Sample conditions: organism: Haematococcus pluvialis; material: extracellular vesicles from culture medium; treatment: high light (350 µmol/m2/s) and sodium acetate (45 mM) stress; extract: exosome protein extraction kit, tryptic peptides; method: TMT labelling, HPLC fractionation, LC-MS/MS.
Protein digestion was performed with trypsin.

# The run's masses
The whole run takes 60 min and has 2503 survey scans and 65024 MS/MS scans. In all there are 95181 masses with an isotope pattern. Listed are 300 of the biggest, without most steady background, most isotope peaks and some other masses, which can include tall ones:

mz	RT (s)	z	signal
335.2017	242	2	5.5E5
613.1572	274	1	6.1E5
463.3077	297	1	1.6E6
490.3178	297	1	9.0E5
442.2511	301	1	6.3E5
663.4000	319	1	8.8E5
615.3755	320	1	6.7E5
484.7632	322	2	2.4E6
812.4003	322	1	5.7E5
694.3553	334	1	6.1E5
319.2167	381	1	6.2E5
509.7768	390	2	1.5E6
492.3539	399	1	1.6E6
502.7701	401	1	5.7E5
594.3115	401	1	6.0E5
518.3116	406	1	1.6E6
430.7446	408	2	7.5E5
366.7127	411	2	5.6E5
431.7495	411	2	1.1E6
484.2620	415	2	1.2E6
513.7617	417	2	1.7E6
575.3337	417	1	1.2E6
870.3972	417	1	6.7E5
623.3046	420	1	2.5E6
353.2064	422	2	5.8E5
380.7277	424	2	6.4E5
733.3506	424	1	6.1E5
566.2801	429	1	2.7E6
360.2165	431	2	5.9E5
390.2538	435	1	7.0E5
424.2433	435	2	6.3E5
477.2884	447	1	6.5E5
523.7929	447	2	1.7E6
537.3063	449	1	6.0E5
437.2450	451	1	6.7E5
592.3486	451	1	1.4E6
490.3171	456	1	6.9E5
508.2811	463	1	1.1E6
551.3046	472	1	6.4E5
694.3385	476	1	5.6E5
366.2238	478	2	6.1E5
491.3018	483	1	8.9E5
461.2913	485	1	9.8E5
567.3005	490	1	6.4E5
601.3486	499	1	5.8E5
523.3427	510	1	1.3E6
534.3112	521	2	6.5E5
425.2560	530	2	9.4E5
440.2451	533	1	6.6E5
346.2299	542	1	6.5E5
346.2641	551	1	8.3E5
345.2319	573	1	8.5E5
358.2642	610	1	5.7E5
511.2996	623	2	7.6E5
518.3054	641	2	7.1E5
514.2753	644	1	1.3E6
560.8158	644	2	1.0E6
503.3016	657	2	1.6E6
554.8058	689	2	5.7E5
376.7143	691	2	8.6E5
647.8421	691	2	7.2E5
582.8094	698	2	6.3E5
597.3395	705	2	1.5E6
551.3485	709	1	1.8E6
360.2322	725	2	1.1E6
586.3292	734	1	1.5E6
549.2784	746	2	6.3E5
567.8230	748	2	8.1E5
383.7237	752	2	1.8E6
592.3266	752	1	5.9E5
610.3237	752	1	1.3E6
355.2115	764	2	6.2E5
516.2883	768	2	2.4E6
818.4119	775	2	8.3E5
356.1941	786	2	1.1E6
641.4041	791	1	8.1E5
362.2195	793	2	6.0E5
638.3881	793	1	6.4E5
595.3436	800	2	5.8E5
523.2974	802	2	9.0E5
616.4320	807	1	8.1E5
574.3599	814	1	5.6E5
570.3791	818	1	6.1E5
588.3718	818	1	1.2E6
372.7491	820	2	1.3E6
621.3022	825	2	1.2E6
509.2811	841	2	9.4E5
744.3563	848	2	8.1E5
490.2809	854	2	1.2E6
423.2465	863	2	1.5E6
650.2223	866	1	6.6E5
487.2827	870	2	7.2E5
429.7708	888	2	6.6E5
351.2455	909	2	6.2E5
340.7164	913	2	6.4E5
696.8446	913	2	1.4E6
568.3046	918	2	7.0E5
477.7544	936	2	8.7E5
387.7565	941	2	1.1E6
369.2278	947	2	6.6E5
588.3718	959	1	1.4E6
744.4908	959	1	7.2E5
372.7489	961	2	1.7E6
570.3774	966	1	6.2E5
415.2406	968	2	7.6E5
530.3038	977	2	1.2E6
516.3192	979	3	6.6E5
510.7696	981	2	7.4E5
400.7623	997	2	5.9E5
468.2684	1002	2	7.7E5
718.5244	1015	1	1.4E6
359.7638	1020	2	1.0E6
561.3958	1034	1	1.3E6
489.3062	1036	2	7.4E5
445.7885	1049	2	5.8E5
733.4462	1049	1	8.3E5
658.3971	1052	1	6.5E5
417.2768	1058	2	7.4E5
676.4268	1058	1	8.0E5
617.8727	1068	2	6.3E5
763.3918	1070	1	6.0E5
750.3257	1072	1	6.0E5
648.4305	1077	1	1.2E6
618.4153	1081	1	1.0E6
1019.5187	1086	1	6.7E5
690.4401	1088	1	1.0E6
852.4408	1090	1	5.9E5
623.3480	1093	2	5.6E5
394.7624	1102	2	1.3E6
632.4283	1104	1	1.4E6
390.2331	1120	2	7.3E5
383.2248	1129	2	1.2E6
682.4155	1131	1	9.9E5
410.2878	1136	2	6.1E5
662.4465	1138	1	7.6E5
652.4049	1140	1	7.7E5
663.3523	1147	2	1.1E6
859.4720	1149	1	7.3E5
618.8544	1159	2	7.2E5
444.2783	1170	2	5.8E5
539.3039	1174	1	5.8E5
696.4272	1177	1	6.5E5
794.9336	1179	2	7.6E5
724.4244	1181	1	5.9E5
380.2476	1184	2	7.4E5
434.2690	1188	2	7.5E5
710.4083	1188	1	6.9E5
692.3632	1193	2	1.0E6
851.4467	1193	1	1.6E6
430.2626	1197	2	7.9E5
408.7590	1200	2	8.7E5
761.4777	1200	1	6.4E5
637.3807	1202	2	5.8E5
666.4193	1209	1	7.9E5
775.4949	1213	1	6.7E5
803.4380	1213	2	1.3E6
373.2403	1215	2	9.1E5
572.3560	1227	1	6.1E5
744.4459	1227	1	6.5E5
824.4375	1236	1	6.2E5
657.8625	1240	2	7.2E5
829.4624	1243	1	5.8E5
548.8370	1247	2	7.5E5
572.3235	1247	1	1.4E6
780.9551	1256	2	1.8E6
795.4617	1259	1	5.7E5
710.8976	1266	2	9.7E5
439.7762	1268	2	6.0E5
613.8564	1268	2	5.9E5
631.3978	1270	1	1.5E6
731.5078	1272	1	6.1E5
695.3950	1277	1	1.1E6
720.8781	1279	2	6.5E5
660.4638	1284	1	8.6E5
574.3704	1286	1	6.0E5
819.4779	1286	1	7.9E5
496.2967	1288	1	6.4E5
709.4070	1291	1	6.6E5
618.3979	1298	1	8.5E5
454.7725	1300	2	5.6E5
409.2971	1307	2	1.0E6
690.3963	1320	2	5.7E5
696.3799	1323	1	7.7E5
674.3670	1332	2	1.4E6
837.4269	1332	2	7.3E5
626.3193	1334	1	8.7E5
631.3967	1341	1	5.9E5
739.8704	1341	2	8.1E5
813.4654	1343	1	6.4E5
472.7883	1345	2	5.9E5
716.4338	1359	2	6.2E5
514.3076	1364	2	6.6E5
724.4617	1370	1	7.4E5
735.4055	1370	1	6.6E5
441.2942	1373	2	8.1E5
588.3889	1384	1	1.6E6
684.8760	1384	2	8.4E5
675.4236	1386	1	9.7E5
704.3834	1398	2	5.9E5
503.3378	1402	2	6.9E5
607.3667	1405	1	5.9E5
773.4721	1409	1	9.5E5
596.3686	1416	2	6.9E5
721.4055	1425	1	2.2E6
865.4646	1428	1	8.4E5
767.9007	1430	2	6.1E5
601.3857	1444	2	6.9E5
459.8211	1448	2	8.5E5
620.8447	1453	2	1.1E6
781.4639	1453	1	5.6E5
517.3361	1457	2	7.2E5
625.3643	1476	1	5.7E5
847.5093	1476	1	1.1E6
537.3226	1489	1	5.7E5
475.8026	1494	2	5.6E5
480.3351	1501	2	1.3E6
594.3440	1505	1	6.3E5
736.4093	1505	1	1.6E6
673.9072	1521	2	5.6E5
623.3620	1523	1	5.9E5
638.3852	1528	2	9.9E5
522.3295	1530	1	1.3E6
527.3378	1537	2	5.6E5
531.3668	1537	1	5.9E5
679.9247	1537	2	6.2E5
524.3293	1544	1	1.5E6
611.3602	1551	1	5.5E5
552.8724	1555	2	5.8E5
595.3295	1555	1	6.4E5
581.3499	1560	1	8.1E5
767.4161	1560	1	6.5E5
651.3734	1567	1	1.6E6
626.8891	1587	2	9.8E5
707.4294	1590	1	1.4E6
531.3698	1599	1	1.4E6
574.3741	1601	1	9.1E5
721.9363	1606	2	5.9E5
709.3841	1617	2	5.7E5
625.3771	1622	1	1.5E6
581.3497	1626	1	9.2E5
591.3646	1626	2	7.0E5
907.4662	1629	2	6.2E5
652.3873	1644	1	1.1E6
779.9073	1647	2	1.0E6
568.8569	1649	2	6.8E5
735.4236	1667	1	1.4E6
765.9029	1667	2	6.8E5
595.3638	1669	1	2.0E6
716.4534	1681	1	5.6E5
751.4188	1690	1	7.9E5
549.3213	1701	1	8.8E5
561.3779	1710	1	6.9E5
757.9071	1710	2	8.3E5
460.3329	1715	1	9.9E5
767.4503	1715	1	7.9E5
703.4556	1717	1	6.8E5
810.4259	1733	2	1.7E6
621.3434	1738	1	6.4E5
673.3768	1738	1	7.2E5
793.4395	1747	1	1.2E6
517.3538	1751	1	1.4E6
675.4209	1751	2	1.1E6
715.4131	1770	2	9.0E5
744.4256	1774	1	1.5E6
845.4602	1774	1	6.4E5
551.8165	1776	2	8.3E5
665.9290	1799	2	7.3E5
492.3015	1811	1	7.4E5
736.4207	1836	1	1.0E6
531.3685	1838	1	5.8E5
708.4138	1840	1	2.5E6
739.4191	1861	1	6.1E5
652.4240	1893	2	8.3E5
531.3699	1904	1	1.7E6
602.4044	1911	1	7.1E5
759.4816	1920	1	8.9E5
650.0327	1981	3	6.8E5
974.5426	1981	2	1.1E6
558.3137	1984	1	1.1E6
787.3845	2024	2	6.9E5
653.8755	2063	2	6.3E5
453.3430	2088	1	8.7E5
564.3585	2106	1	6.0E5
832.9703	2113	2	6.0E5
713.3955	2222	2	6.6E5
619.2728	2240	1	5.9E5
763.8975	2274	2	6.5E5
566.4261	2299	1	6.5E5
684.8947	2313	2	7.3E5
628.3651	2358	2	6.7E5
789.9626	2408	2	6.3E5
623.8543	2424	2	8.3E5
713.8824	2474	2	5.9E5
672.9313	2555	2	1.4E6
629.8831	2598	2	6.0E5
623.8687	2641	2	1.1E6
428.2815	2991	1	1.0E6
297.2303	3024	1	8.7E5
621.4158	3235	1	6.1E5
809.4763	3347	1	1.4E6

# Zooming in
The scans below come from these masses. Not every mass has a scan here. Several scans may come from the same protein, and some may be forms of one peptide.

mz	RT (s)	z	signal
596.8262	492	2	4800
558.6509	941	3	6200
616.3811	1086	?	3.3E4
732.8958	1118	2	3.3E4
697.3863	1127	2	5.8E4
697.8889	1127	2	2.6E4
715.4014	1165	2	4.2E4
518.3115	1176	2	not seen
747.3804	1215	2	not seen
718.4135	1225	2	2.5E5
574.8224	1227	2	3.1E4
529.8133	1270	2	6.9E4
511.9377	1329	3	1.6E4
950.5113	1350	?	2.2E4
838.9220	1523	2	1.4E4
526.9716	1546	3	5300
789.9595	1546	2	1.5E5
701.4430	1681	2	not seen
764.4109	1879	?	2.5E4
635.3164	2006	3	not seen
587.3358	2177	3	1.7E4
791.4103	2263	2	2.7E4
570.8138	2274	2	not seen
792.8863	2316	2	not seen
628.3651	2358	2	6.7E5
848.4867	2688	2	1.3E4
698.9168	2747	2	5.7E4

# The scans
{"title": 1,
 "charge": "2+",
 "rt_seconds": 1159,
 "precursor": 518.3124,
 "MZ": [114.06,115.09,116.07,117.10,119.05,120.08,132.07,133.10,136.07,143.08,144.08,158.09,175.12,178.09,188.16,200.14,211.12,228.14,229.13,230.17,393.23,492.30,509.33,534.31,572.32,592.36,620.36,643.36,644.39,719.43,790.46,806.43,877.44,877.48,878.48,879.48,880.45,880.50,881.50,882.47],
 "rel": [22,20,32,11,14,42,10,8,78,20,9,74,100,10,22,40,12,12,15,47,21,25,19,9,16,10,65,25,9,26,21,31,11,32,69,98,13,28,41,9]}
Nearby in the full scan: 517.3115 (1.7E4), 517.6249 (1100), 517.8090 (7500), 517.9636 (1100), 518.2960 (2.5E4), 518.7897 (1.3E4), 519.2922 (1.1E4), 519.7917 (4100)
Candidate sequences: {"[+229.1629]-YVQVAAR": "confident"}
Protein: Rho-GAP domain-containing protein (HaLaN_21071, A0A699ZL07, Haematococcus lacustris)
Fragment annotation: [(175.12, "y1"), (136.07, "imm. Y"), (158.09, "y1-NH3"), (620.36, "b3"), (230.17, "whole tag"), (719.43, "b4"), (492.30, "b2"), (393.23, "b1"), (790.46, "b5"), (229.13, "y2-NH3"), (592.36, "a3")]

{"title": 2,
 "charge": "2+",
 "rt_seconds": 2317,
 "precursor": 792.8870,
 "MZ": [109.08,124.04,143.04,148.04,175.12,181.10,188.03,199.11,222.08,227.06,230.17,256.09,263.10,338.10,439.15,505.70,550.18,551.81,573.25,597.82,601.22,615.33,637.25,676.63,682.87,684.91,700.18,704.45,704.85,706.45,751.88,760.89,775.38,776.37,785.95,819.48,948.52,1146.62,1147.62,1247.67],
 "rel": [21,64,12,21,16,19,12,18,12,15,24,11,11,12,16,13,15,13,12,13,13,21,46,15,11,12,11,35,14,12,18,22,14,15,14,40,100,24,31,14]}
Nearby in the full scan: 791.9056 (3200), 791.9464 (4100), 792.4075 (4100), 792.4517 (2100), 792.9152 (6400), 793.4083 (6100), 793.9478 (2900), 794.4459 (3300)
Candidate sequences: {"[+229.1629]-VVYLDEPTTGM[+15.9949]D": "leaning"}
Protein: ABC transporter domain-containing protein (HaLaN_03677, A0A699YF23, Haematococcus lacustris), if the peptide is right
Fragment annotation: [(948.52, "b6"), (637.25, "y6"), (819.48, "b5"), (704.45, "b4"), (1147.62, "b8 13C"), (230.17, "whole tag"), (1146.62, "b8"), (760.89, "precursor-CH4SO++"), (439.15, "y4"), (1247.67, "b9"), (338.10, "y3")]

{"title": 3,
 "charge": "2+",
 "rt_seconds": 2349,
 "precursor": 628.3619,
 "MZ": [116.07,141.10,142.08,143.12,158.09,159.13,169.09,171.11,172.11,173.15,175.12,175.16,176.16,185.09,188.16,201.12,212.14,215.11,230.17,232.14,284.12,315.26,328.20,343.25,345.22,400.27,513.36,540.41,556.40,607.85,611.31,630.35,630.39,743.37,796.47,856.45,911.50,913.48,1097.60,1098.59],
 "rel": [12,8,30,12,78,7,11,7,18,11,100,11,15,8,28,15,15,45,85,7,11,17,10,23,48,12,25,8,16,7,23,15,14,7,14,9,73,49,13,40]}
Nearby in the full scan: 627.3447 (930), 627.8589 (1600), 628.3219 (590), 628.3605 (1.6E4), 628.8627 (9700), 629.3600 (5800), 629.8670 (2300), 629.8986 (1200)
Candidate sequences: {"[+229.1629]-LGLDPADLGR": "confident"}
Protein: ABC transporter domain-containing protein (HaLaN_03677, A0A699YF23, Haematococcus lacustris)
Fragment annotation: [(175.12, "y1"), (230.17, "whole tag"), (158.09, "y1-NH3"), (911.50, "b7"), (913.48, "y9"), (345.22, "y3"), (215.11, "y2-NH3"), (513.36, "b3"), (343.25, "b1"), (611.31, "y6-NH3"), (315.26, "a1"), (796.47, "b6"), (143.12, "internal-GL-CO"), (400.27, "b2"), (284.12, "internal-DPA"), (169.09, "internal-PA"), (328.20, "y3-NH3"), (856.45, "y8"), (232.14, "y2"), (171.11, "internal-GL"), (743.37, "y7")]

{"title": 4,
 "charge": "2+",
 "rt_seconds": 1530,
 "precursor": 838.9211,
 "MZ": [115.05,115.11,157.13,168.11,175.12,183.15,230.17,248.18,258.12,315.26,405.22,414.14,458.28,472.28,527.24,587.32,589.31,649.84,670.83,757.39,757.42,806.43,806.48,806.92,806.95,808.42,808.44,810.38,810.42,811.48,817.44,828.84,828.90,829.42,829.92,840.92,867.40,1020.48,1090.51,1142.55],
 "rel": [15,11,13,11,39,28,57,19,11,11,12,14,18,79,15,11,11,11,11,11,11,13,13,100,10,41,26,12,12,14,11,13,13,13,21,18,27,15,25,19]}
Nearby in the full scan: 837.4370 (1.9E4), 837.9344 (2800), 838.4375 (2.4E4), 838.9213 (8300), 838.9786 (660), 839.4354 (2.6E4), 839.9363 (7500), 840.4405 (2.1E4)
Candidate sequences: {"[+229.1629]-LDEPTTGM[+15.9949]DPISR": "leaning"}
Protein: ABC transporter domain-containing protein (HaLaN_03677, A0A699YF23, Haematococcus lacustris), if the peptide is right
Fragment annotation: [(806.92, "precursor-CH4SO++"), (472.28, "y4"), (230.17, "whole tag"), (175.12, "y1"), (1090.51, "b8"), (458.28, "b2"), (587.32, "b3")]

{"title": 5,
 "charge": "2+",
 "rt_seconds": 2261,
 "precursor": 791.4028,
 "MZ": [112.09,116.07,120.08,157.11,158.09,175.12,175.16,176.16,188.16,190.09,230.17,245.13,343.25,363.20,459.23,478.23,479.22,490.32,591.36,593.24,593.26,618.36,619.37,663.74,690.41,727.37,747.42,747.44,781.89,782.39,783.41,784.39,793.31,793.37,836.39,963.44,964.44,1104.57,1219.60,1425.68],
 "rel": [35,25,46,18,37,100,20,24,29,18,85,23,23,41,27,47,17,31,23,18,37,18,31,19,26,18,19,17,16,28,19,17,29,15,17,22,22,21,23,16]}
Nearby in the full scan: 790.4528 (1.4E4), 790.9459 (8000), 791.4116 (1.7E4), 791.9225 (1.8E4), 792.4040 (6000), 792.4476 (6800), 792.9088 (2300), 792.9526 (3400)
Candidate sequences: {"[+229.1629]-LFEAGLEDDTSR": "confident"}
Protein: Multiple inositol polyphosphate phosphatase 1 (HaLaN_22676, A0A699ZSC7, Haematococcus lacustris)
Fragment annotation: [(175.12, "y1"), (230.17, "whole tag"), (478.23, "y4"), (120.08, "imm. F"), (363.20, "y3"), (593.26, "y5"), (158.09, "y1-NH3"), (112.09, "imm. R-NH3"), (619.37, "b3"), (490.32, "b2"), (782.39, "precursor-H2O++"), (690.41, "b4"), (245.13, "y2-NH3"), (343.25, "b1"), (591.36, "a3"), (1219.60, "b9"), (964.44, "y9 13C"), (963.44, "y9"), (1104.57, "b8"), (747.42, "b5"), (157.11, "y1-H2O")]

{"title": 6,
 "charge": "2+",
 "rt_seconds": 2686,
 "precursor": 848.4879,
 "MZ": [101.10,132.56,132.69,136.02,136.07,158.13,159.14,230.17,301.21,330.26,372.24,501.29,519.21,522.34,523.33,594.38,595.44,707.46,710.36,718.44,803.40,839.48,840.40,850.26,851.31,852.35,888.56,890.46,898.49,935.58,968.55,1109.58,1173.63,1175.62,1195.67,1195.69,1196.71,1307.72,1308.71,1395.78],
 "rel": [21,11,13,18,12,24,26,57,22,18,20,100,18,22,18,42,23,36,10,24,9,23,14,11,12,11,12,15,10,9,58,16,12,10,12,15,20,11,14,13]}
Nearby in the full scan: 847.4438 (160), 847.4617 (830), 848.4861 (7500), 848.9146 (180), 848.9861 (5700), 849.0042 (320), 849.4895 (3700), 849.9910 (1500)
Candidate sequences: {"[+229.1629]-AAEPYEVIAFK[+229.1629]": "confident"}
Protein: Matrin-type domain-containing protein (HaLaN_11515, A0A699ZI30, Haematococcus lacustris)
Fragment annotation: [(501.29, "b3"), (230.17, "whole tag"), (594.38, "y3"), (707.46, "y4"), (839.48, "precursor-H2O++"), (301.21, "b1"), (372.24, "b2"), (519.21, "internal-EPYE"), (890.46, "b6"), (1195.69, "y8"), (1308.71, "y9-NH3 13C"), (1395.78, "y10"), (1173.63, "b9"), (1307.72, "y9-NH3"), (935.58, "y6")]

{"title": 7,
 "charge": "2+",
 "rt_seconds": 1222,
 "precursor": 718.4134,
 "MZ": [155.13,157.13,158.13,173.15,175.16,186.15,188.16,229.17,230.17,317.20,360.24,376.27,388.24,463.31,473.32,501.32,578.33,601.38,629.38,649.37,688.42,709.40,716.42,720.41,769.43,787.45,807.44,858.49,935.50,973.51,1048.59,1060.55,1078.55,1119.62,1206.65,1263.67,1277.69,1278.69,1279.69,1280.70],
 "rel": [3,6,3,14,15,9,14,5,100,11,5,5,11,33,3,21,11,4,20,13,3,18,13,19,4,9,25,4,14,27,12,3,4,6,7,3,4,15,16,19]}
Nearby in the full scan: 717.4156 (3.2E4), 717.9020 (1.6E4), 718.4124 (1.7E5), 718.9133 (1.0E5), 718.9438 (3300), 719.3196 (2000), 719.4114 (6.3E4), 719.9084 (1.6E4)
Candidate sequences: {"[+229.1629]-SALQSAADSK[+229.1629]": "confident"}
Protein: Multiple inositol polyphosphate phosphatase 1 (HaLaN_22676, A0A699ZSC7, Haematococcus lacustris)
Fragment annotation: [(230.17, "whole tag"), (463.31, "y2"), (973.51, "b8"), (807.44, "y6"), (501.32, "b3"), (629.38, "b4"), (720.41, "y5"), (709.40, "precursor-H2O++"), (935.50, "y7"), (716.42, "b5"), (649.37, "y4"), (1048.59, "y8"), (578.33, "y3"), (388.24, "b2"), (317.20, "b1"), (787.45, "b6"), (1119.62, "y9"), (360.24, "a2"), (376.27, "y1"), (858.49, "b7"), (601.38, "a4"), (769.43, "b6-H2O"), (1060.55, "b9"), (688.42, "a5"), (473.32, "a3")]

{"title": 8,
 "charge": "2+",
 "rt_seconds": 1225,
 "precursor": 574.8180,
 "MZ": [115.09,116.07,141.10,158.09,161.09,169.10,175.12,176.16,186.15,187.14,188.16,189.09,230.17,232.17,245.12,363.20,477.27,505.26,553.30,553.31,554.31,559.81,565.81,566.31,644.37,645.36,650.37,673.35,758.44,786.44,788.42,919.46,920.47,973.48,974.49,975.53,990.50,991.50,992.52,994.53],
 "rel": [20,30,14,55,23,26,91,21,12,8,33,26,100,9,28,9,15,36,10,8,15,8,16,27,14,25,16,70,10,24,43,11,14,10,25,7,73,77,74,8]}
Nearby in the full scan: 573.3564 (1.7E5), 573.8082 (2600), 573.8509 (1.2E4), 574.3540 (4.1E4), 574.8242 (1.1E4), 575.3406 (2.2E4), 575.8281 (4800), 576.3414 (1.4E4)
Candidate sequences: {"[+229.1629]-MGSPALTSR": "fairly confident"}
Protein: glycine hydroxymethyltransferase (HaLaN_14894, A0A699Z6E5, Haematococcus lacustris)
Fragment annotation: [(230.17, "whole tag"), (175.12, "y1"), (673.35, "b5"), (158.09, "y1-NH3"), (788.42, "y8"), (505.26, "b3"), (245.12, "y2-NH3"), (786.44, "b6"), (565.81, "precursor-H2O++"), (477.27, "a3"), (644.37, "y6"), (758.44, "a6"), (363.20, "y3")]

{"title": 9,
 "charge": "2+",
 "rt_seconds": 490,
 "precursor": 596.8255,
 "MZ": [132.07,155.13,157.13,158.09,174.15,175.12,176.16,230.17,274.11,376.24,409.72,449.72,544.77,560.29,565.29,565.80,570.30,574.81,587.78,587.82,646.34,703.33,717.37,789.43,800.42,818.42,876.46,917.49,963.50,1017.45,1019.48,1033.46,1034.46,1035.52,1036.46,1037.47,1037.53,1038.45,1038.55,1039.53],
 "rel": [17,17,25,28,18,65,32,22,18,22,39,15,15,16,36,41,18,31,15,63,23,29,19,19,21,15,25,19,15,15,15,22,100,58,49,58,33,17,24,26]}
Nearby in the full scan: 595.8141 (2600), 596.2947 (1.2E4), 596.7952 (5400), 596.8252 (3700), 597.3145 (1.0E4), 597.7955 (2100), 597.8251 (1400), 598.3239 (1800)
Candidate sequences: {"[+229.1629]-SSGNAATVTR": "confident"}
Protein: Cyclic nucleotide-binding domain-containing protein (HaLaN_14016, A0A699Z426, Haematococcus lacustris)
Fragment annotation: [(175.12, "y1"), (587.82, "precursor-H2O++"), (158.09, "y1-NH3"), (876.46, "y9"), (646.34, "b5"), (376.24, "a2"), (800.42, "b7-H2O"), (717.37, "b6"), (789.43, "y8"), (917.49, "b8"), (818.42, "b7")]

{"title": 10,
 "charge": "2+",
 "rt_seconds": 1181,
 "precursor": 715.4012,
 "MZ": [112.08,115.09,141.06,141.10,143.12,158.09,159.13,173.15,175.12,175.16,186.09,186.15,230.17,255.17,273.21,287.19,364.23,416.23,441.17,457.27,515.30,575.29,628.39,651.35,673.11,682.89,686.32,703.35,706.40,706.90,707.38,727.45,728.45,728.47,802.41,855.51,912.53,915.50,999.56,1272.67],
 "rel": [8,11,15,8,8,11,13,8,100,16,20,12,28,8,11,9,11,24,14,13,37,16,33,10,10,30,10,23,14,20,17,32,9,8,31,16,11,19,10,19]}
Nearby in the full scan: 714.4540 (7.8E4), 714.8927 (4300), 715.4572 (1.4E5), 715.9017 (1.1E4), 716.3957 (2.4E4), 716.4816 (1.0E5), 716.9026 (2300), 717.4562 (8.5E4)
Candidate sequences: {"[+229.1629]-GEVLVQGSGAGAR": "confident"}
Protein: Uncharacterized protein (HaLaN_07167, A0A699YQW3, Haematococcus lacustris)
Fragment annotation: [(175.12, "y1"), (515.30, "b3"), (628.39, "b4"), (727.45, "b5"), (802.41, "y9"), (230.17, "whole tag"), (416.23, "b2"), (703.35, "y8"), (706.90, "precursor-H2O++ 13C"), (915.50, "y10"), (575.29, "y7"), (855.51, "b6"), (706.40, "precursor-H2O++"), (158.09, "y1-NH3"), (912.53, "b7"), (999.56, "b8"), (686.32, "y8-NH3"), (287.19, "b1")]

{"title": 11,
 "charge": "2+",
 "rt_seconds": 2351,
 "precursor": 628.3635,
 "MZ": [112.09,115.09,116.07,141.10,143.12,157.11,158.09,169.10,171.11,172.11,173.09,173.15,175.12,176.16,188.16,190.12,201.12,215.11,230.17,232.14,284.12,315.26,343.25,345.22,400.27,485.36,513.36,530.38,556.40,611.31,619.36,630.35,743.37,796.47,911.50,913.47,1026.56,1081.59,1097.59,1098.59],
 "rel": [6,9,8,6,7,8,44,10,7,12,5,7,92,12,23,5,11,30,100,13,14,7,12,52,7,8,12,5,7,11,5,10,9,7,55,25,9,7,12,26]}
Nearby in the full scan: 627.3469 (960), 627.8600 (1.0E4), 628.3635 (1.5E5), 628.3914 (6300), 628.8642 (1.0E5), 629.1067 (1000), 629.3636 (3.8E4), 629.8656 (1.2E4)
The same precursor as scan 3 and at about the same time. Recurring here: that scan's b3, b6, b7, y1, y2, y3, y7 and y9.
Candidate sequences: {"[+229.1629]-LGLDPADLGR": "confident"}
Protein: ABC transporter domain-containing protein (HaLaN_03677, A0A699YF23, Haematococcus lacustris)
Fragment annotation: [(230.17, "whole tag"), (175.12, "y1"), (911.50, "b7"), (345.22, "y3"), (158.09, "y1-NH3"), (215.11, "y2-NH3"), (913.47, "y9"), (284.12, "internal-DPA"), (232.14, "y2"), (343.25, "b1"), (513.36, "b3"), (611.31, "y6-NH3"), (169.10, "internal-PA"), (743.37, "y7"), (485.36, "a3"), (157.11, "y1-H2O"), (796.47, "b6"), (143.12, "internal-GL-CO"), (400.27, "b2"), (171.11, "internal-GL"), (315.26, "a1"), (141.10, "internal-PA-CO"), (112.09, "imm. R-NH3"), (619.36, "precursor-H2O++")]

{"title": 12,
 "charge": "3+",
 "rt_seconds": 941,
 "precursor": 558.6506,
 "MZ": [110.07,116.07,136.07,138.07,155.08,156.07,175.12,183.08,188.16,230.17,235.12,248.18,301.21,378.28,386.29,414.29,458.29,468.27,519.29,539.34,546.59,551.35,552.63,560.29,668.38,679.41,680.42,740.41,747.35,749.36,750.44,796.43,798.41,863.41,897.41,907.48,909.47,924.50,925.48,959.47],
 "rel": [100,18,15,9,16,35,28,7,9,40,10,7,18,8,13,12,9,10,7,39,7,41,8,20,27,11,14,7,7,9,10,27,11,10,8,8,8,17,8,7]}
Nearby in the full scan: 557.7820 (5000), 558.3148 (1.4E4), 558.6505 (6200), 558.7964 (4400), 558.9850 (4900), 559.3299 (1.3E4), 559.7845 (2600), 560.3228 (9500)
Candidate sequences: {"[+229.1629]-ALHQAQGAEYK[+229.1629]": "confident"}
Protein: glycine hydroxymethyltransferase (HaLaN_14894, A0A699Z6E5, Haematococcus lacustris)
Fragment annotation: [(110.07, "imm. H"), (551.35, "b3"), (230.17, "whole tag"), (539.34, "y2"), (796.43, "y5"), (668.38, "y3"), (301.21, "b1"), (924.50, "y6"), (136.07, "imm. Y"), (386.29, "a2"), (414.29, "b2"), (679.41, "b4"), (750.44, "b5"), (468.27, "b7++"), (907.48, "y6-NH3")]

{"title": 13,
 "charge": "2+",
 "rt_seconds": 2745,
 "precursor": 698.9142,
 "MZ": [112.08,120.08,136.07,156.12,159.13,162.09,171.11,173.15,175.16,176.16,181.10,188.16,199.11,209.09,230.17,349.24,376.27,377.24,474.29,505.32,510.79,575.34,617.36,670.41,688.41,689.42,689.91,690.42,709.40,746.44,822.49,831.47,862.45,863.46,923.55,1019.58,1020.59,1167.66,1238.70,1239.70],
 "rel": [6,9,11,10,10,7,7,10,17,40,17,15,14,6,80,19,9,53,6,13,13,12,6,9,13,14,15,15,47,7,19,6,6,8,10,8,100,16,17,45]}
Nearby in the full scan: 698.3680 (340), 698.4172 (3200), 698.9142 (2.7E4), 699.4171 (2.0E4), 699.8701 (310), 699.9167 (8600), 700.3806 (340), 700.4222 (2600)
Candidate sequences: {"[+229.1629]-FPTIGFEK[+229.1629]": "confident"}
Protein: glycine hydroxymethyltransferase (HaLaN_14894, A0A699Z6E5, Haematococcus lacustris)
Fragment annotation: [(1020.59, "y7"), (230.17, "whole tag"), (377.24, "b1"), (709.40, "y4"), (822.49, "y5"), (349.24, "a1"), (690.42, "precursor-H2O++ 13C"), (689.91, "precursor-H2O++"), (505.32, "y2"), (510.79, "y7++"), (688.41, "b4"), (575.34, "b3"), (923.55, "y6"), (376.27, "y1"), (670.41, "b4-H2O"), (120.08, "imm. F"), (171.11, "internal-IG"), (474.29, "b2")]

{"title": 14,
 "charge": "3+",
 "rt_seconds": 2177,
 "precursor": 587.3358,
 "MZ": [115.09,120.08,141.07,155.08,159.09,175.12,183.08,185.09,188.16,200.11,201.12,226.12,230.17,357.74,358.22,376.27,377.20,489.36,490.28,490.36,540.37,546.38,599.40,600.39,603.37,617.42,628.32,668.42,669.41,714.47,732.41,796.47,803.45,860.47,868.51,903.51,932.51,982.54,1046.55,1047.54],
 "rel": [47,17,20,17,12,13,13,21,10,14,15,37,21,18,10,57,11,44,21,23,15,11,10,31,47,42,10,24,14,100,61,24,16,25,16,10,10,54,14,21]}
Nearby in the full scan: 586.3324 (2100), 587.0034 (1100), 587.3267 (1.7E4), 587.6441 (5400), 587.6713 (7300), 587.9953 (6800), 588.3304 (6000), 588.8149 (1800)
Candidate sequences: {"[+229.1629]-M[+15.9949]LLEAGADPQLK[+229.1629]": "confident"}
Protein: Cyclic nucleotide-binding domain-containing protein (HaLaN_14016, A0A699Z426, Haematococcus lacustris)
Fragment annotation: [(714.47, "y4"), (732.41, "b4"), (376.27, "y1"), (982.54, "b8-CH4SO"), (603.37, "b3"), (489.36, "y2"), (617.42, "y3"), (226.12, "internal-PQ"), (600.39, "y3-NH3"), (860.47, "b6"), (668.42, "b4-CH4SO"), (796.47, "b6-CH4SO"), (490.28, "b2"), (230.17, "whole tag"), (357.74, "y4++"), (803.45, "b5"), (377.20, "b1")]

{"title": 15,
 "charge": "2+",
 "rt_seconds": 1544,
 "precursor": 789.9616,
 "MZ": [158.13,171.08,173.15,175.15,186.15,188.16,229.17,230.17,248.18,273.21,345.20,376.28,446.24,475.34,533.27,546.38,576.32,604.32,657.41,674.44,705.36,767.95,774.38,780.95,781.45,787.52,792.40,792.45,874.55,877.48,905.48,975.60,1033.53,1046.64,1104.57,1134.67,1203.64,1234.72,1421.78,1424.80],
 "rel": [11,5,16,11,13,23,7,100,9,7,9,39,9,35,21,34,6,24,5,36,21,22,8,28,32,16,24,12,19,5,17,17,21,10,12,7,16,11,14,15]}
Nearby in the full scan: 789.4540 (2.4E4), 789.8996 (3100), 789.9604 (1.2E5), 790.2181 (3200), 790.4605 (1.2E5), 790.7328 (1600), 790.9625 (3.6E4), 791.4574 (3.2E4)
Candidate sequences: {"[+229.1629]-DTSATSLQAVK[+229.1629]": "confident"}
Protein: Matrin-type domain-containing protein (HaLaN_11515, A0A699ZI30, Haematococcus lacustris)
Fragment annotation: [(230.17, "whole tag"), (376.28, "y1"), (674.44, "y4"), (475.34, "y2"), (546.38, "y3"), (781.45, "precursor-NH3++"), (780.95, "precursor-H2O++"), (604.32, "b4"), (792.40, "b6"), (1033.53, "b8"), (705.36, "b5"), (533.27, "b3"), (874.55, "y6"), (975.60, "y7"), (905.48, "b7"), (787.52, "y5"), (1203.64, "b10"), (1104.57, "b9"), (1234.72, "y10"), (1046.64, "y8"), (446.24, "b2"), (345.20, "b1"), (774.38, "b6-H2O"), (576.32, "a4"), (657.41, "y4-NH3"), (877.48, "a7")]

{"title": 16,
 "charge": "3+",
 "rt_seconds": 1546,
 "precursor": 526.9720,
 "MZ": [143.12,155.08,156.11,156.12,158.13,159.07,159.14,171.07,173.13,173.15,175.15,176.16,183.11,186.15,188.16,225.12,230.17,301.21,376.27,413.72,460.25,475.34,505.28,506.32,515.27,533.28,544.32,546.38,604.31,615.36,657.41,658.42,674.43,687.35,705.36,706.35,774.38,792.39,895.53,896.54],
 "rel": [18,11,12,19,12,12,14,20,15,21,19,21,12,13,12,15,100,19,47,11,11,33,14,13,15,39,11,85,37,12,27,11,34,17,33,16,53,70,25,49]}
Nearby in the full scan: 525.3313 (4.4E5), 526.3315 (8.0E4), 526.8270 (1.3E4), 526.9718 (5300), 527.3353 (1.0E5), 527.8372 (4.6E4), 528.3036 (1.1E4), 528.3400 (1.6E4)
Same neutral mass as scan 15, at another charge and at about the same time. Recurring here: that scan's b3, b4, b5, b6, y1, y2, y3 and y4.
Candidate sequences: {"[+229.1629]-DTSATSLQAVK[+229.1629]": "confident"}
Protein: Matrin-type domain-containing protein (HaLaN_11515, A0A699ZI30, Haematococcus lacustris)
Fragment annotation: [(230.17, "whole tag"), (546.38, "y3"), (792.39, "b6"), (774.38, "b6-H2O"), (376.27, "y1"), (533.28, "b3"), (604.31, "b4"), (674.43, "y4"), (705.36, "b5"), (475.34, "y2"), (657.41, "y4-NH3"), (687.35, "b5-H2O"), (515.27, "b3-H2O"), (505.28, "a3")]

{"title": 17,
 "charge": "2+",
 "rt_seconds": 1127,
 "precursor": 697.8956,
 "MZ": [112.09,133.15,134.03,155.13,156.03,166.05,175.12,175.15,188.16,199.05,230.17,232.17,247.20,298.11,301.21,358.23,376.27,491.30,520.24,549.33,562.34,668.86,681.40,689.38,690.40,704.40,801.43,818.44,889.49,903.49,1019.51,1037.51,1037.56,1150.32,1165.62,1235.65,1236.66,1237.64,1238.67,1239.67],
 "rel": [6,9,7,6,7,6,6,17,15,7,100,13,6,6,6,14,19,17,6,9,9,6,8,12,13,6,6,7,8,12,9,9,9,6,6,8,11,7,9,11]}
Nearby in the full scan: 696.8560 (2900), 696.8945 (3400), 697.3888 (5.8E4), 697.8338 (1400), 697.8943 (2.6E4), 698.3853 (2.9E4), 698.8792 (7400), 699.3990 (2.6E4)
Candidate sequences: {"[+229.1629]-QFAQQADK[+229.1629] via the M+1 peak": "confident"}
Protein: S6PP domain-containing protein (HaLaN_13753, A0A699ZD13, Haematococcus lacustris)
Fragment annotation: [(230.17, "whole tag"), (376.27, "y1"), (491.30, "y2"), (358.23, "b1"), (690.40, "y4"), (903.49, "b6"), (562.34, "y3"), (889.49, "y6"), (818.44, "y5"), (704.40, "b4"), (801.43, "y5-NH3")]

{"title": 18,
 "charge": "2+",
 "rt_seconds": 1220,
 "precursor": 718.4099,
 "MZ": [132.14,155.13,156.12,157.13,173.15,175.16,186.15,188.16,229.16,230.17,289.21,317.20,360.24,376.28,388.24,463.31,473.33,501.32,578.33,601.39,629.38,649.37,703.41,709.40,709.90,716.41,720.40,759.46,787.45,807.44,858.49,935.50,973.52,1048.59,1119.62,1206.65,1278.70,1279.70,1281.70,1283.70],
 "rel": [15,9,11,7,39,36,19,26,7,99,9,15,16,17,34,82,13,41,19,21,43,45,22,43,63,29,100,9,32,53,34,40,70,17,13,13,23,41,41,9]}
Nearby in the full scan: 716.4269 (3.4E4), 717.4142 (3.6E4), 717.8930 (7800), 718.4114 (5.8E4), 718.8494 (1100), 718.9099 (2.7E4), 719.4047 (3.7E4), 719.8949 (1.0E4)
The same precursor as scan 7 and at about the same time. Recurring here: that scan's y1, y2, y3, y4, y6, y7, y8 and y9.
Candidate sequences: {"[+229.1629]-SALQSAADSK[+229.1629]": "confident"}
Protein: Multiple inositol polyphosphate phosphatase 1 (HaLaN_22676, A0A699ZSC7, Haematococcus lacustris)
Fragment annotation: [(230.17, "whole tag"), (463.31, "y2"), (973.52, "b8"), (709.90, "precursor-NH3++"), (807.44, "y6"), (649.37, "y4"), (629.38, "b4"), (709.40, "precursor-H2O++"), (501.32, "b3"), (935.50, "y7"), (388.24, "b2"), (858.49, "b7"), (787.45, "b6"), (716.41, "b5"), (601.39, "a4"), (578.33, "y3"), (376.28, "y1"), (1048.59, "y8"), (360.24, "a2"), (317.20, "b1"), (473.33, "a3"), (1119.62, "y9"), (289.21, "a1")]

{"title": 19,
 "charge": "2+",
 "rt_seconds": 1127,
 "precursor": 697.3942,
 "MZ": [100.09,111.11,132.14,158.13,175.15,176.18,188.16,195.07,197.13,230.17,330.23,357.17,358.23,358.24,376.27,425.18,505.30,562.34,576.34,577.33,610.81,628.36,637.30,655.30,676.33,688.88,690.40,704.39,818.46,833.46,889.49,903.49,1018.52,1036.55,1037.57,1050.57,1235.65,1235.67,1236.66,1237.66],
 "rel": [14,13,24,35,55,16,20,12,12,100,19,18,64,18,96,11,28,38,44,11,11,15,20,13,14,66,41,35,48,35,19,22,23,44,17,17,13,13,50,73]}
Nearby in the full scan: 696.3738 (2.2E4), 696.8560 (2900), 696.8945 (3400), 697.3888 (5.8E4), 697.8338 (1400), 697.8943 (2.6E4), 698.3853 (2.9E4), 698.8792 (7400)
Candidate sequences: {"[+229.1629]-QFAQQADK[+229.1629]": "confident"}
Protein: S6PP domain-containing protein (HaLaN_13753, A0A699ZD13, Haematococcus lacustris)
Fragment annotation: [(230.17, "whole tag"), (376.27, "y1"), (688.88, "precursor-NH3++"), (358.23, "b1"), (818.46, "y5"), (576.34, "b3"), (1036.55, "y7"), (690.40, "y4"), (562.34, "y3"), (704.39, "b4"), (505.30, "b2"), (1018.52, "b7"), (903.49, "b6"), (889.49, "y6"), (330.23, "a1")]

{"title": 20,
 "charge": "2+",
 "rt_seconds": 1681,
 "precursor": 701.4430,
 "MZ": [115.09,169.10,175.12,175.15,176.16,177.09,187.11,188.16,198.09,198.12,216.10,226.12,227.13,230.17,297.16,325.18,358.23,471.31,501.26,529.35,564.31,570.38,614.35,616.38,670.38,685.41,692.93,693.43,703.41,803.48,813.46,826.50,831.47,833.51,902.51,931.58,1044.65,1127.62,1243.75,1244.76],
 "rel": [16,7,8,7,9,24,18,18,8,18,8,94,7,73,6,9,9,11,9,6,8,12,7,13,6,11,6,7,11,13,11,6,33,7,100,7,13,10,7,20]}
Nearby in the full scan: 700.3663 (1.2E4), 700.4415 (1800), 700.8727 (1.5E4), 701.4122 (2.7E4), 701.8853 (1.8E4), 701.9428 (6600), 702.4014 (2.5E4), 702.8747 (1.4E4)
Candidate sequences: {"[+229.1629]-QIVQQISK[+229.1629]": "fairly confident"}
Protein: Uncharacterized protein (HaLaN_03088, A0A699YJR9, Haematococcus lacustris)
Fragment annotation: [(230.17, "whole tag"), (1044.65, "y7"), (570.38, "b3"), (471.31, "b2"), (358.23, "b1"), (931.58, "y6"), (693.43, "precursor-NH3++ 13C"), (692.93, "precursor-NH3++"), (826.50, "b5")]

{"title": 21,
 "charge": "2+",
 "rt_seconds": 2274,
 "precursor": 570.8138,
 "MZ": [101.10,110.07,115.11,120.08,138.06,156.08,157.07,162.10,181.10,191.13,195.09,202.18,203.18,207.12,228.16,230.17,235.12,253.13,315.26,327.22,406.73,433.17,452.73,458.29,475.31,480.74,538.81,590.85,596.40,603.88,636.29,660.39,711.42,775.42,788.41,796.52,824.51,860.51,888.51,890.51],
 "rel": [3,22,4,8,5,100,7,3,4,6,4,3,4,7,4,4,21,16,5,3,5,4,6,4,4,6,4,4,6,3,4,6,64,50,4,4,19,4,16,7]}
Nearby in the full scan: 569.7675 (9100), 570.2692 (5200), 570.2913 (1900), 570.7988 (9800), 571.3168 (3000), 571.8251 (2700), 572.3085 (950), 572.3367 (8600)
Candidate sequences: {"[+229.1629]-IM[+15.9949]GLDLPH": "fairly confident"}
Protein: glycine hydroxymethyltransferase (HaLaN_14894, A0A699Z6E5, Haematococcus lacustris)
Fragment annotation: [(156.08, "y1"), (711.42, "b5-CH4SO"), (775.42, "b5"), (110.07, "imm. H"), (824.51, "b6-CH4SO"), (253.13, "y2"), (888.51, "b6"), (660.39, "b4"), (315.26, "a1"), (230.17, "whole tag"), (433.17, "internal-M[+15.9949]GLD"), (860.51, "a6")]

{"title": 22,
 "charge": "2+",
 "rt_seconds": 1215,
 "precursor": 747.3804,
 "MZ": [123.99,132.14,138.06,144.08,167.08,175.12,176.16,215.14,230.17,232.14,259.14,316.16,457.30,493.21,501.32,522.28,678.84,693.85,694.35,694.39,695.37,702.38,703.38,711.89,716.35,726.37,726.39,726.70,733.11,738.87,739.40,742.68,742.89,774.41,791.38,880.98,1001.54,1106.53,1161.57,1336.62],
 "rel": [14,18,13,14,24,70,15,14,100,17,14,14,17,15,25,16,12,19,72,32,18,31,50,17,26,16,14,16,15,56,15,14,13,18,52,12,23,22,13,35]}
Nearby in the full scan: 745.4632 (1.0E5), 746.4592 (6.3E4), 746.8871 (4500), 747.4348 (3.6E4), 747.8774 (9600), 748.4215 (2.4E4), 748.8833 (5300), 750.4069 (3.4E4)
Candidate sequences: {"[+229.1629]-GTLSDAVQC[+57.0215]GTR": "confident"}
Protein: Uncharacterized protein (HaLaN_06514, A0A699YTP8, Haematococcus lacustris)
Fragment annotation: [(230.17, "whole tag"), (175.12, "y1"), (738.87, "precursor-NH3++"), (791.38, "y7"), (703.38, "b5"), (501.32, "b3"), (1001.54, "b8"), (774.41, "b6"), (493.21, "y4"), (316.16, "y3-NH3"), (259.14, "y2-NH3"), (1161.57, "b9")]

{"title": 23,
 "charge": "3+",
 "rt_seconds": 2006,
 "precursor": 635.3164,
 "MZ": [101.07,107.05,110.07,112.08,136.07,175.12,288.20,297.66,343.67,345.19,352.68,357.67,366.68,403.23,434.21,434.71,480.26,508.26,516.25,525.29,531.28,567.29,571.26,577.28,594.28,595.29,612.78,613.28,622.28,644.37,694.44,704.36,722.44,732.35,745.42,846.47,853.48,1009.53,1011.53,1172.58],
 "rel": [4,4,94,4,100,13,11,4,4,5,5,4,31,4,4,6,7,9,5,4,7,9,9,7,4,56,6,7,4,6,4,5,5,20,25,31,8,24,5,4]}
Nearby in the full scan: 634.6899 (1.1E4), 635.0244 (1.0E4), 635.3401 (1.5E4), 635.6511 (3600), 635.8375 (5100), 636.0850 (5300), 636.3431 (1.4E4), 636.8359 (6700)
Candidate sequences: {"[+229.1629]-DYSHYYTTIQDLR": "confident"}
Fragment annotation: [(136.07, "imm. Y"), (110.07, "imm. H"), (595.29, "b3"), (846.47, "y7"), (366.68, "b4++"), (745.42, "y6"), (1009.53, "y8"), (732.35, "b4"), (175.12, "y1"), (288.20, "y2"), (508.26, "b2"), (567.29, "a3"), (571.26, "b7-H2O++"), (577.28, "b3-H2O"), (480.26, "a2"), (531.28, "y4"), (644.37, "y5"), (704.36, "a4"), (345.19, "b1"), (101.07, "imm. Q"), (1172.58, "y9"), (403.23, "y3"), (357.67, "b4-H2O++")]

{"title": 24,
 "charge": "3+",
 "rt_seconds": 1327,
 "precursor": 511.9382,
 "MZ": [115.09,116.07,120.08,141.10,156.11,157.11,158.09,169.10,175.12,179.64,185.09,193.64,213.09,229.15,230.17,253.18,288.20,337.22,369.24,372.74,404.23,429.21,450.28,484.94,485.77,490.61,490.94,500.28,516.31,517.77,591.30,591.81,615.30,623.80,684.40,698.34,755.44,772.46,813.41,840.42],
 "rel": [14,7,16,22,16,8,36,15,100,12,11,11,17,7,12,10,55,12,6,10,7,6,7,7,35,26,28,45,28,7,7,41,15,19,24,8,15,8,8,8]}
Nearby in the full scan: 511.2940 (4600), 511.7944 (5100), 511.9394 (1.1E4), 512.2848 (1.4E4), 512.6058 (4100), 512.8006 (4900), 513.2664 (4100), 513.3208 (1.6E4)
Candidate sequences: {"[+229.1629]-RFPAAM[+15.9949]DPDLR": "leaning"}
Protein: WD_REPEATS_REGION domain-containing protein (HaLaN_09224, A0A699YVX8, Haematococcus lacustris), if the peptide is right
Fragment annotation: [(175.12, "y1"), (288.20, "y2"), (500.28, "y4"), (158.09, "y1-NH3"), (490.94, "precursor-CH4SO+++ 13C"), (516.31, "b2-NH3"), (490.61, "precursor-CH4SO+++"), (684.40, "b4-NH3"), (141.10, "internal-PA-CO"), (623.80, "b9++"), (213.09, "internal-DP"), (120.08, "imm. F"), (755.44, "b5-NH3"), (615.30, "y5"), (169.10, "internal-PA"), (230.17, "whole tag"), (185.09, "internal-DP-CO"), (193.64, "b1++"), (157.11, "y1-H2O"), (772.46, "b5"), (517.77, "b7++")]

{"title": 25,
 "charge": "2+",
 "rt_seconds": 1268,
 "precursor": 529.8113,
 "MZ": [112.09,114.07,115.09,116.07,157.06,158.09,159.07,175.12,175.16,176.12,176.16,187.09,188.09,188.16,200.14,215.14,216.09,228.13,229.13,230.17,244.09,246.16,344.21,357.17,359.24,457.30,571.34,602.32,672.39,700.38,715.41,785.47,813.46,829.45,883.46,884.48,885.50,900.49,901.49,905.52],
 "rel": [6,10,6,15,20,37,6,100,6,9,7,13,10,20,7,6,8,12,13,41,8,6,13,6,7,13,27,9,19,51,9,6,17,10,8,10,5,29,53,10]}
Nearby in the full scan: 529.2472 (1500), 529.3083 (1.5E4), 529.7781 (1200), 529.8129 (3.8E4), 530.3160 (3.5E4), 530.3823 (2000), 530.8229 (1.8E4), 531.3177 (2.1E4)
Candidate sequences: {"[+229.1629]-NLNEIAR": "confident"}
Protein: Fructose-bisphosphatase (HaLaN_24541, A0A699ZU35, Haematococcus lacustris)
Fragment annotation: [(175.12, "y1"), (700.38, "b4"), (230.17, "whole tag"), (158.09, "y1-NH3"), (571.34, "b3"), (672.39, "a4"), (813.46, "b5"), (229.13, "y2-NH3"), (457.30, "b2"), (344.21, "b1"), (228.13, "internal-LN"), (602.32, "y5"), (715.41, "y6"), (244.09, "internal-NE"), (359.24, "y3"), (200.14, "internal-LN-CO"), (246.16, "y2"), (785.47, "a5"), (357.17, "internal-LNE"), (112.09, "imm. R-NH3")]

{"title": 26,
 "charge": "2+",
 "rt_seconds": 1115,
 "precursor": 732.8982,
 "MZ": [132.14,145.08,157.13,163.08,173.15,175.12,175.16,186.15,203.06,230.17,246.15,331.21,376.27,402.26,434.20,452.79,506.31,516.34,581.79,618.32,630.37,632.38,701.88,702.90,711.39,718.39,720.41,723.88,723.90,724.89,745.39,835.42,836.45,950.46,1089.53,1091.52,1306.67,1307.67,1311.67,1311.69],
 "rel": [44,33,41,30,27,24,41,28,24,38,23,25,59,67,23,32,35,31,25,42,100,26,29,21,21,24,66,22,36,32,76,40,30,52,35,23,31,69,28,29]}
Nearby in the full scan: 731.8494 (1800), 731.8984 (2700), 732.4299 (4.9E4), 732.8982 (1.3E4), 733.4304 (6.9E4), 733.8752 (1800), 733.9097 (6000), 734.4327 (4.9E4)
Candidate sequences: {"[+229.1629]-TALDDSQEK[+229.1629]": "confident"}
Protein: 5'-3' exoribonuclease 1 (HaLaN_18267, A0A699ZFQ4, Haematococcus lacustris)
Fragment annotation: [(630.37, "b4"), (745.39, "b5"), (402.26, "b2"), (720.41, "y4"), (376.27, "y1"), (950.46, "y6"), (835.42, "y5"), (230.17, "whole tag"), (723.90, "precursor-H2O++"), (1089.53, "b8"), (331.21, "b1")]

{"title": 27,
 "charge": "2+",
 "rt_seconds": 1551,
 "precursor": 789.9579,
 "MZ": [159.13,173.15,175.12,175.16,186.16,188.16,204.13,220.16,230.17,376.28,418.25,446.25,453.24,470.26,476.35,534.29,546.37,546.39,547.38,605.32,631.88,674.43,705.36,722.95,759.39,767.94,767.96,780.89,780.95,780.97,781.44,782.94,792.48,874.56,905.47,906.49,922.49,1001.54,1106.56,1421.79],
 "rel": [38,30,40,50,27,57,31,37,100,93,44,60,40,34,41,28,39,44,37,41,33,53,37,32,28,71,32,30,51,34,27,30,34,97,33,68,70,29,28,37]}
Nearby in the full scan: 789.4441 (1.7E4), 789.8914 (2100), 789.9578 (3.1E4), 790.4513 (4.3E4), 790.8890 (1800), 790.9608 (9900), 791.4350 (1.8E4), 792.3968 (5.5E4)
The same neutral mass as scan 16, in a different charge state and at about the same time. Recurring here: that scan's b5, y1, y3 and y4.
Candidate sequences: {"[+229.1629]-DTSATSLQAVK[+229.1629]": "confident"}
Protein: Matrin-type domain-containing protein (HaLaN_11515, A0A699ZI30, Haematococcus lacustris)
Fragment annotation: [(230.17, "whole tag"), (874.56, "y6"), (376.28, "y1"), (446.25, "b2"), (674.43, "y4"), (780.95, "precursor-H2O++"), (418.25, "a2"), (546.39, "y3"), (705.36, "b5"), (905.47, "b7"), (781.44, "precursor-NH3++")]

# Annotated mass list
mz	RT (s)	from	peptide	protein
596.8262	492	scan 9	[+229.1629]-SSGNAATVTR	Cyclic nucleotide-binding domain-containing protein (A0A699Z426)
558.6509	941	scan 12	[+229.1629]-ALHQAQGAEYK[+229.1629]	glycine hydroxymethyltransferase (A0A699Z6E5)
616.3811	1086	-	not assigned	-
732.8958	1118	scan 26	[+229.1629]-TALDDSQEK[+229.1629]	5'-3' exoribonuclease 1 (A0A699ZFQ4)
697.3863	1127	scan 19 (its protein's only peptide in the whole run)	[+229.1629]-QFAQQADK[+229.1629]	S6PP domain-containing protein (A0A699ZD13) (rests on one peptide)
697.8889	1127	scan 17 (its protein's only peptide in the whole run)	[+229.1629]-QFAQQADK[+229.1629] via the M+1 peak	S6PP domain-containing protein (A0A699ZD13) (rests on one peptide)
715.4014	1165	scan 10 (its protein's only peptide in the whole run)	[+229.1629]-GEVLVQGSGAGAR	Uncharacterized protein (A0A699YQW3) (rests on one peptide)
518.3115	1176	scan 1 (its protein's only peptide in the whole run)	[+229.1629]-YVQVAAR	Rho-GAP domain-containing protein (A0A699ZL07) (rests on one peptide)
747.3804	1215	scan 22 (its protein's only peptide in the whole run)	[+229.1629]-GTLSDAVQC[+57.0215]GTR	Uncharacterized protein (A0A699YTP8) (rests on one peptide)
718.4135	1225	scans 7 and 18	[+229.1629]-SALQSAADSK[+229.1629]	Multiple inositol polyphosphate phosphatase 1 (A0A699ZSC7)
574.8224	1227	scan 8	[+229.1629]-MGSPALTSR	glycine hydroxymethyltransferase (A0A699Z6E5)
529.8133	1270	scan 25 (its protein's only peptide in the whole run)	[+229.1629]-NLNEIAR	Fructose-bisphosphatase (A0A699ZU35) (rests on one peptide)
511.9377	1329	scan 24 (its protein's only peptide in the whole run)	[+229.1629]-RFPAAM[+15.9949]DPDLR (uncertain)	WD_REPEATS_REGION domain-containing protein (A0A699YVX8), if the peptide is right (rests on one peptide)
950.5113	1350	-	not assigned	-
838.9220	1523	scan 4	[+229.1629]-LDEPTTGM[+15.9949]DPISR (uncertain)	ABC transporter domain-containing protein (A0A699YF23), if the peptide is right
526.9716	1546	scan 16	[+229.1629]-DTSATSLQAVK[+229.1629]	Matrin-type domain-containing protein (A0A699ZI30)
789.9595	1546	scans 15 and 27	[+229.1629]-DTSATSLQAVK[+229.1629]	Matrin-type domain-containing protein (A0A699ZI30)
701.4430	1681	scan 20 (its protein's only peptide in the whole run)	[+229.1629]-QIVQQISK[+229.1629]	Uncharacterized protein (A0A699YJR9) (rests on one peptide)
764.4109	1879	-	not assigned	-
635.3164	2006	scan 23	[+229.1629]-DYSHYYTTIQDLR	-
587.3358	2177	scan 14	[+229.1629]-M[+15.9949]LLEAGADPQLK[+229.1629]	Cyclic nucleotide-binding domain-containing protein (A0A699Z426)
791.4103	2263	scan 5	[+229.1629]-LFEAGLEDDTSR	Multiple inositol polyphosphate phosphatase 1 (A0A699ZSC7)
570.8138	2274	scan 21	[+229.1629]-IM[+15.9949]GLDLPH	glycine hydroxymethyltransferase (A0A699Z6E5)
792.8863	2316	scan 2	[+229.1629]-VVYLDEPTTGM[+15.9949]D (uncertain)	ABC transporter domain-containing protein (A0A699YF23), if the peptide is right
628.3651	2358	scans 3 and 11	[+229.1629]-LGLDPADLGR	ABC transporter domain-containing protein (A0A699YF23)
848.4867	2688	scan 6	[+229.1629]-AAEPYEVIAFK[+229.1629]	Matrin-type domain-containing protein (A0A699ZI30)
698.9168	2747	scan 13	[+229.1629]-FPTIGFEK[+229.1629]	glycine hydroxymethyltransferase (A0A699Z6E5)

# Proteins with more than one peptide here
- Scans 5, 7 and 18: 2 peptides of Multiple inositol polyphosphate phosphatase 1 (HaLaN_22676, A0A699ZSC7, Haematococcus lacustris). These scans cover residues 14-25 and 70-79 of its 145 residues.
- Scans 6, 15, 16 and 27: 2 peptides of Matrin-type domain-containing protein (HaLaN_11515, A0A699ZI30, Haematococcus lacustris). These scans cover residues 173-183 and 254-264 of its 409 residues.
- Scans 8, 12, 13 and 21: 4 peptides of glycine hydroxymethyltransferase (HaLaN_14894, A0A699Z6E5, Haematococcus lacustris). These scans cover residues 154-161, 287-297, 375-383 and 444-451 of its 458 residues.
- Scans 9 and 14: 2 peptides of Cyclic nucleotide-binding domain-containing protein (HaLaN_14016, A0A699Z426, Haematococcus lacustris). These scans cover residues 225-236 and 373-382 of its 439 residues.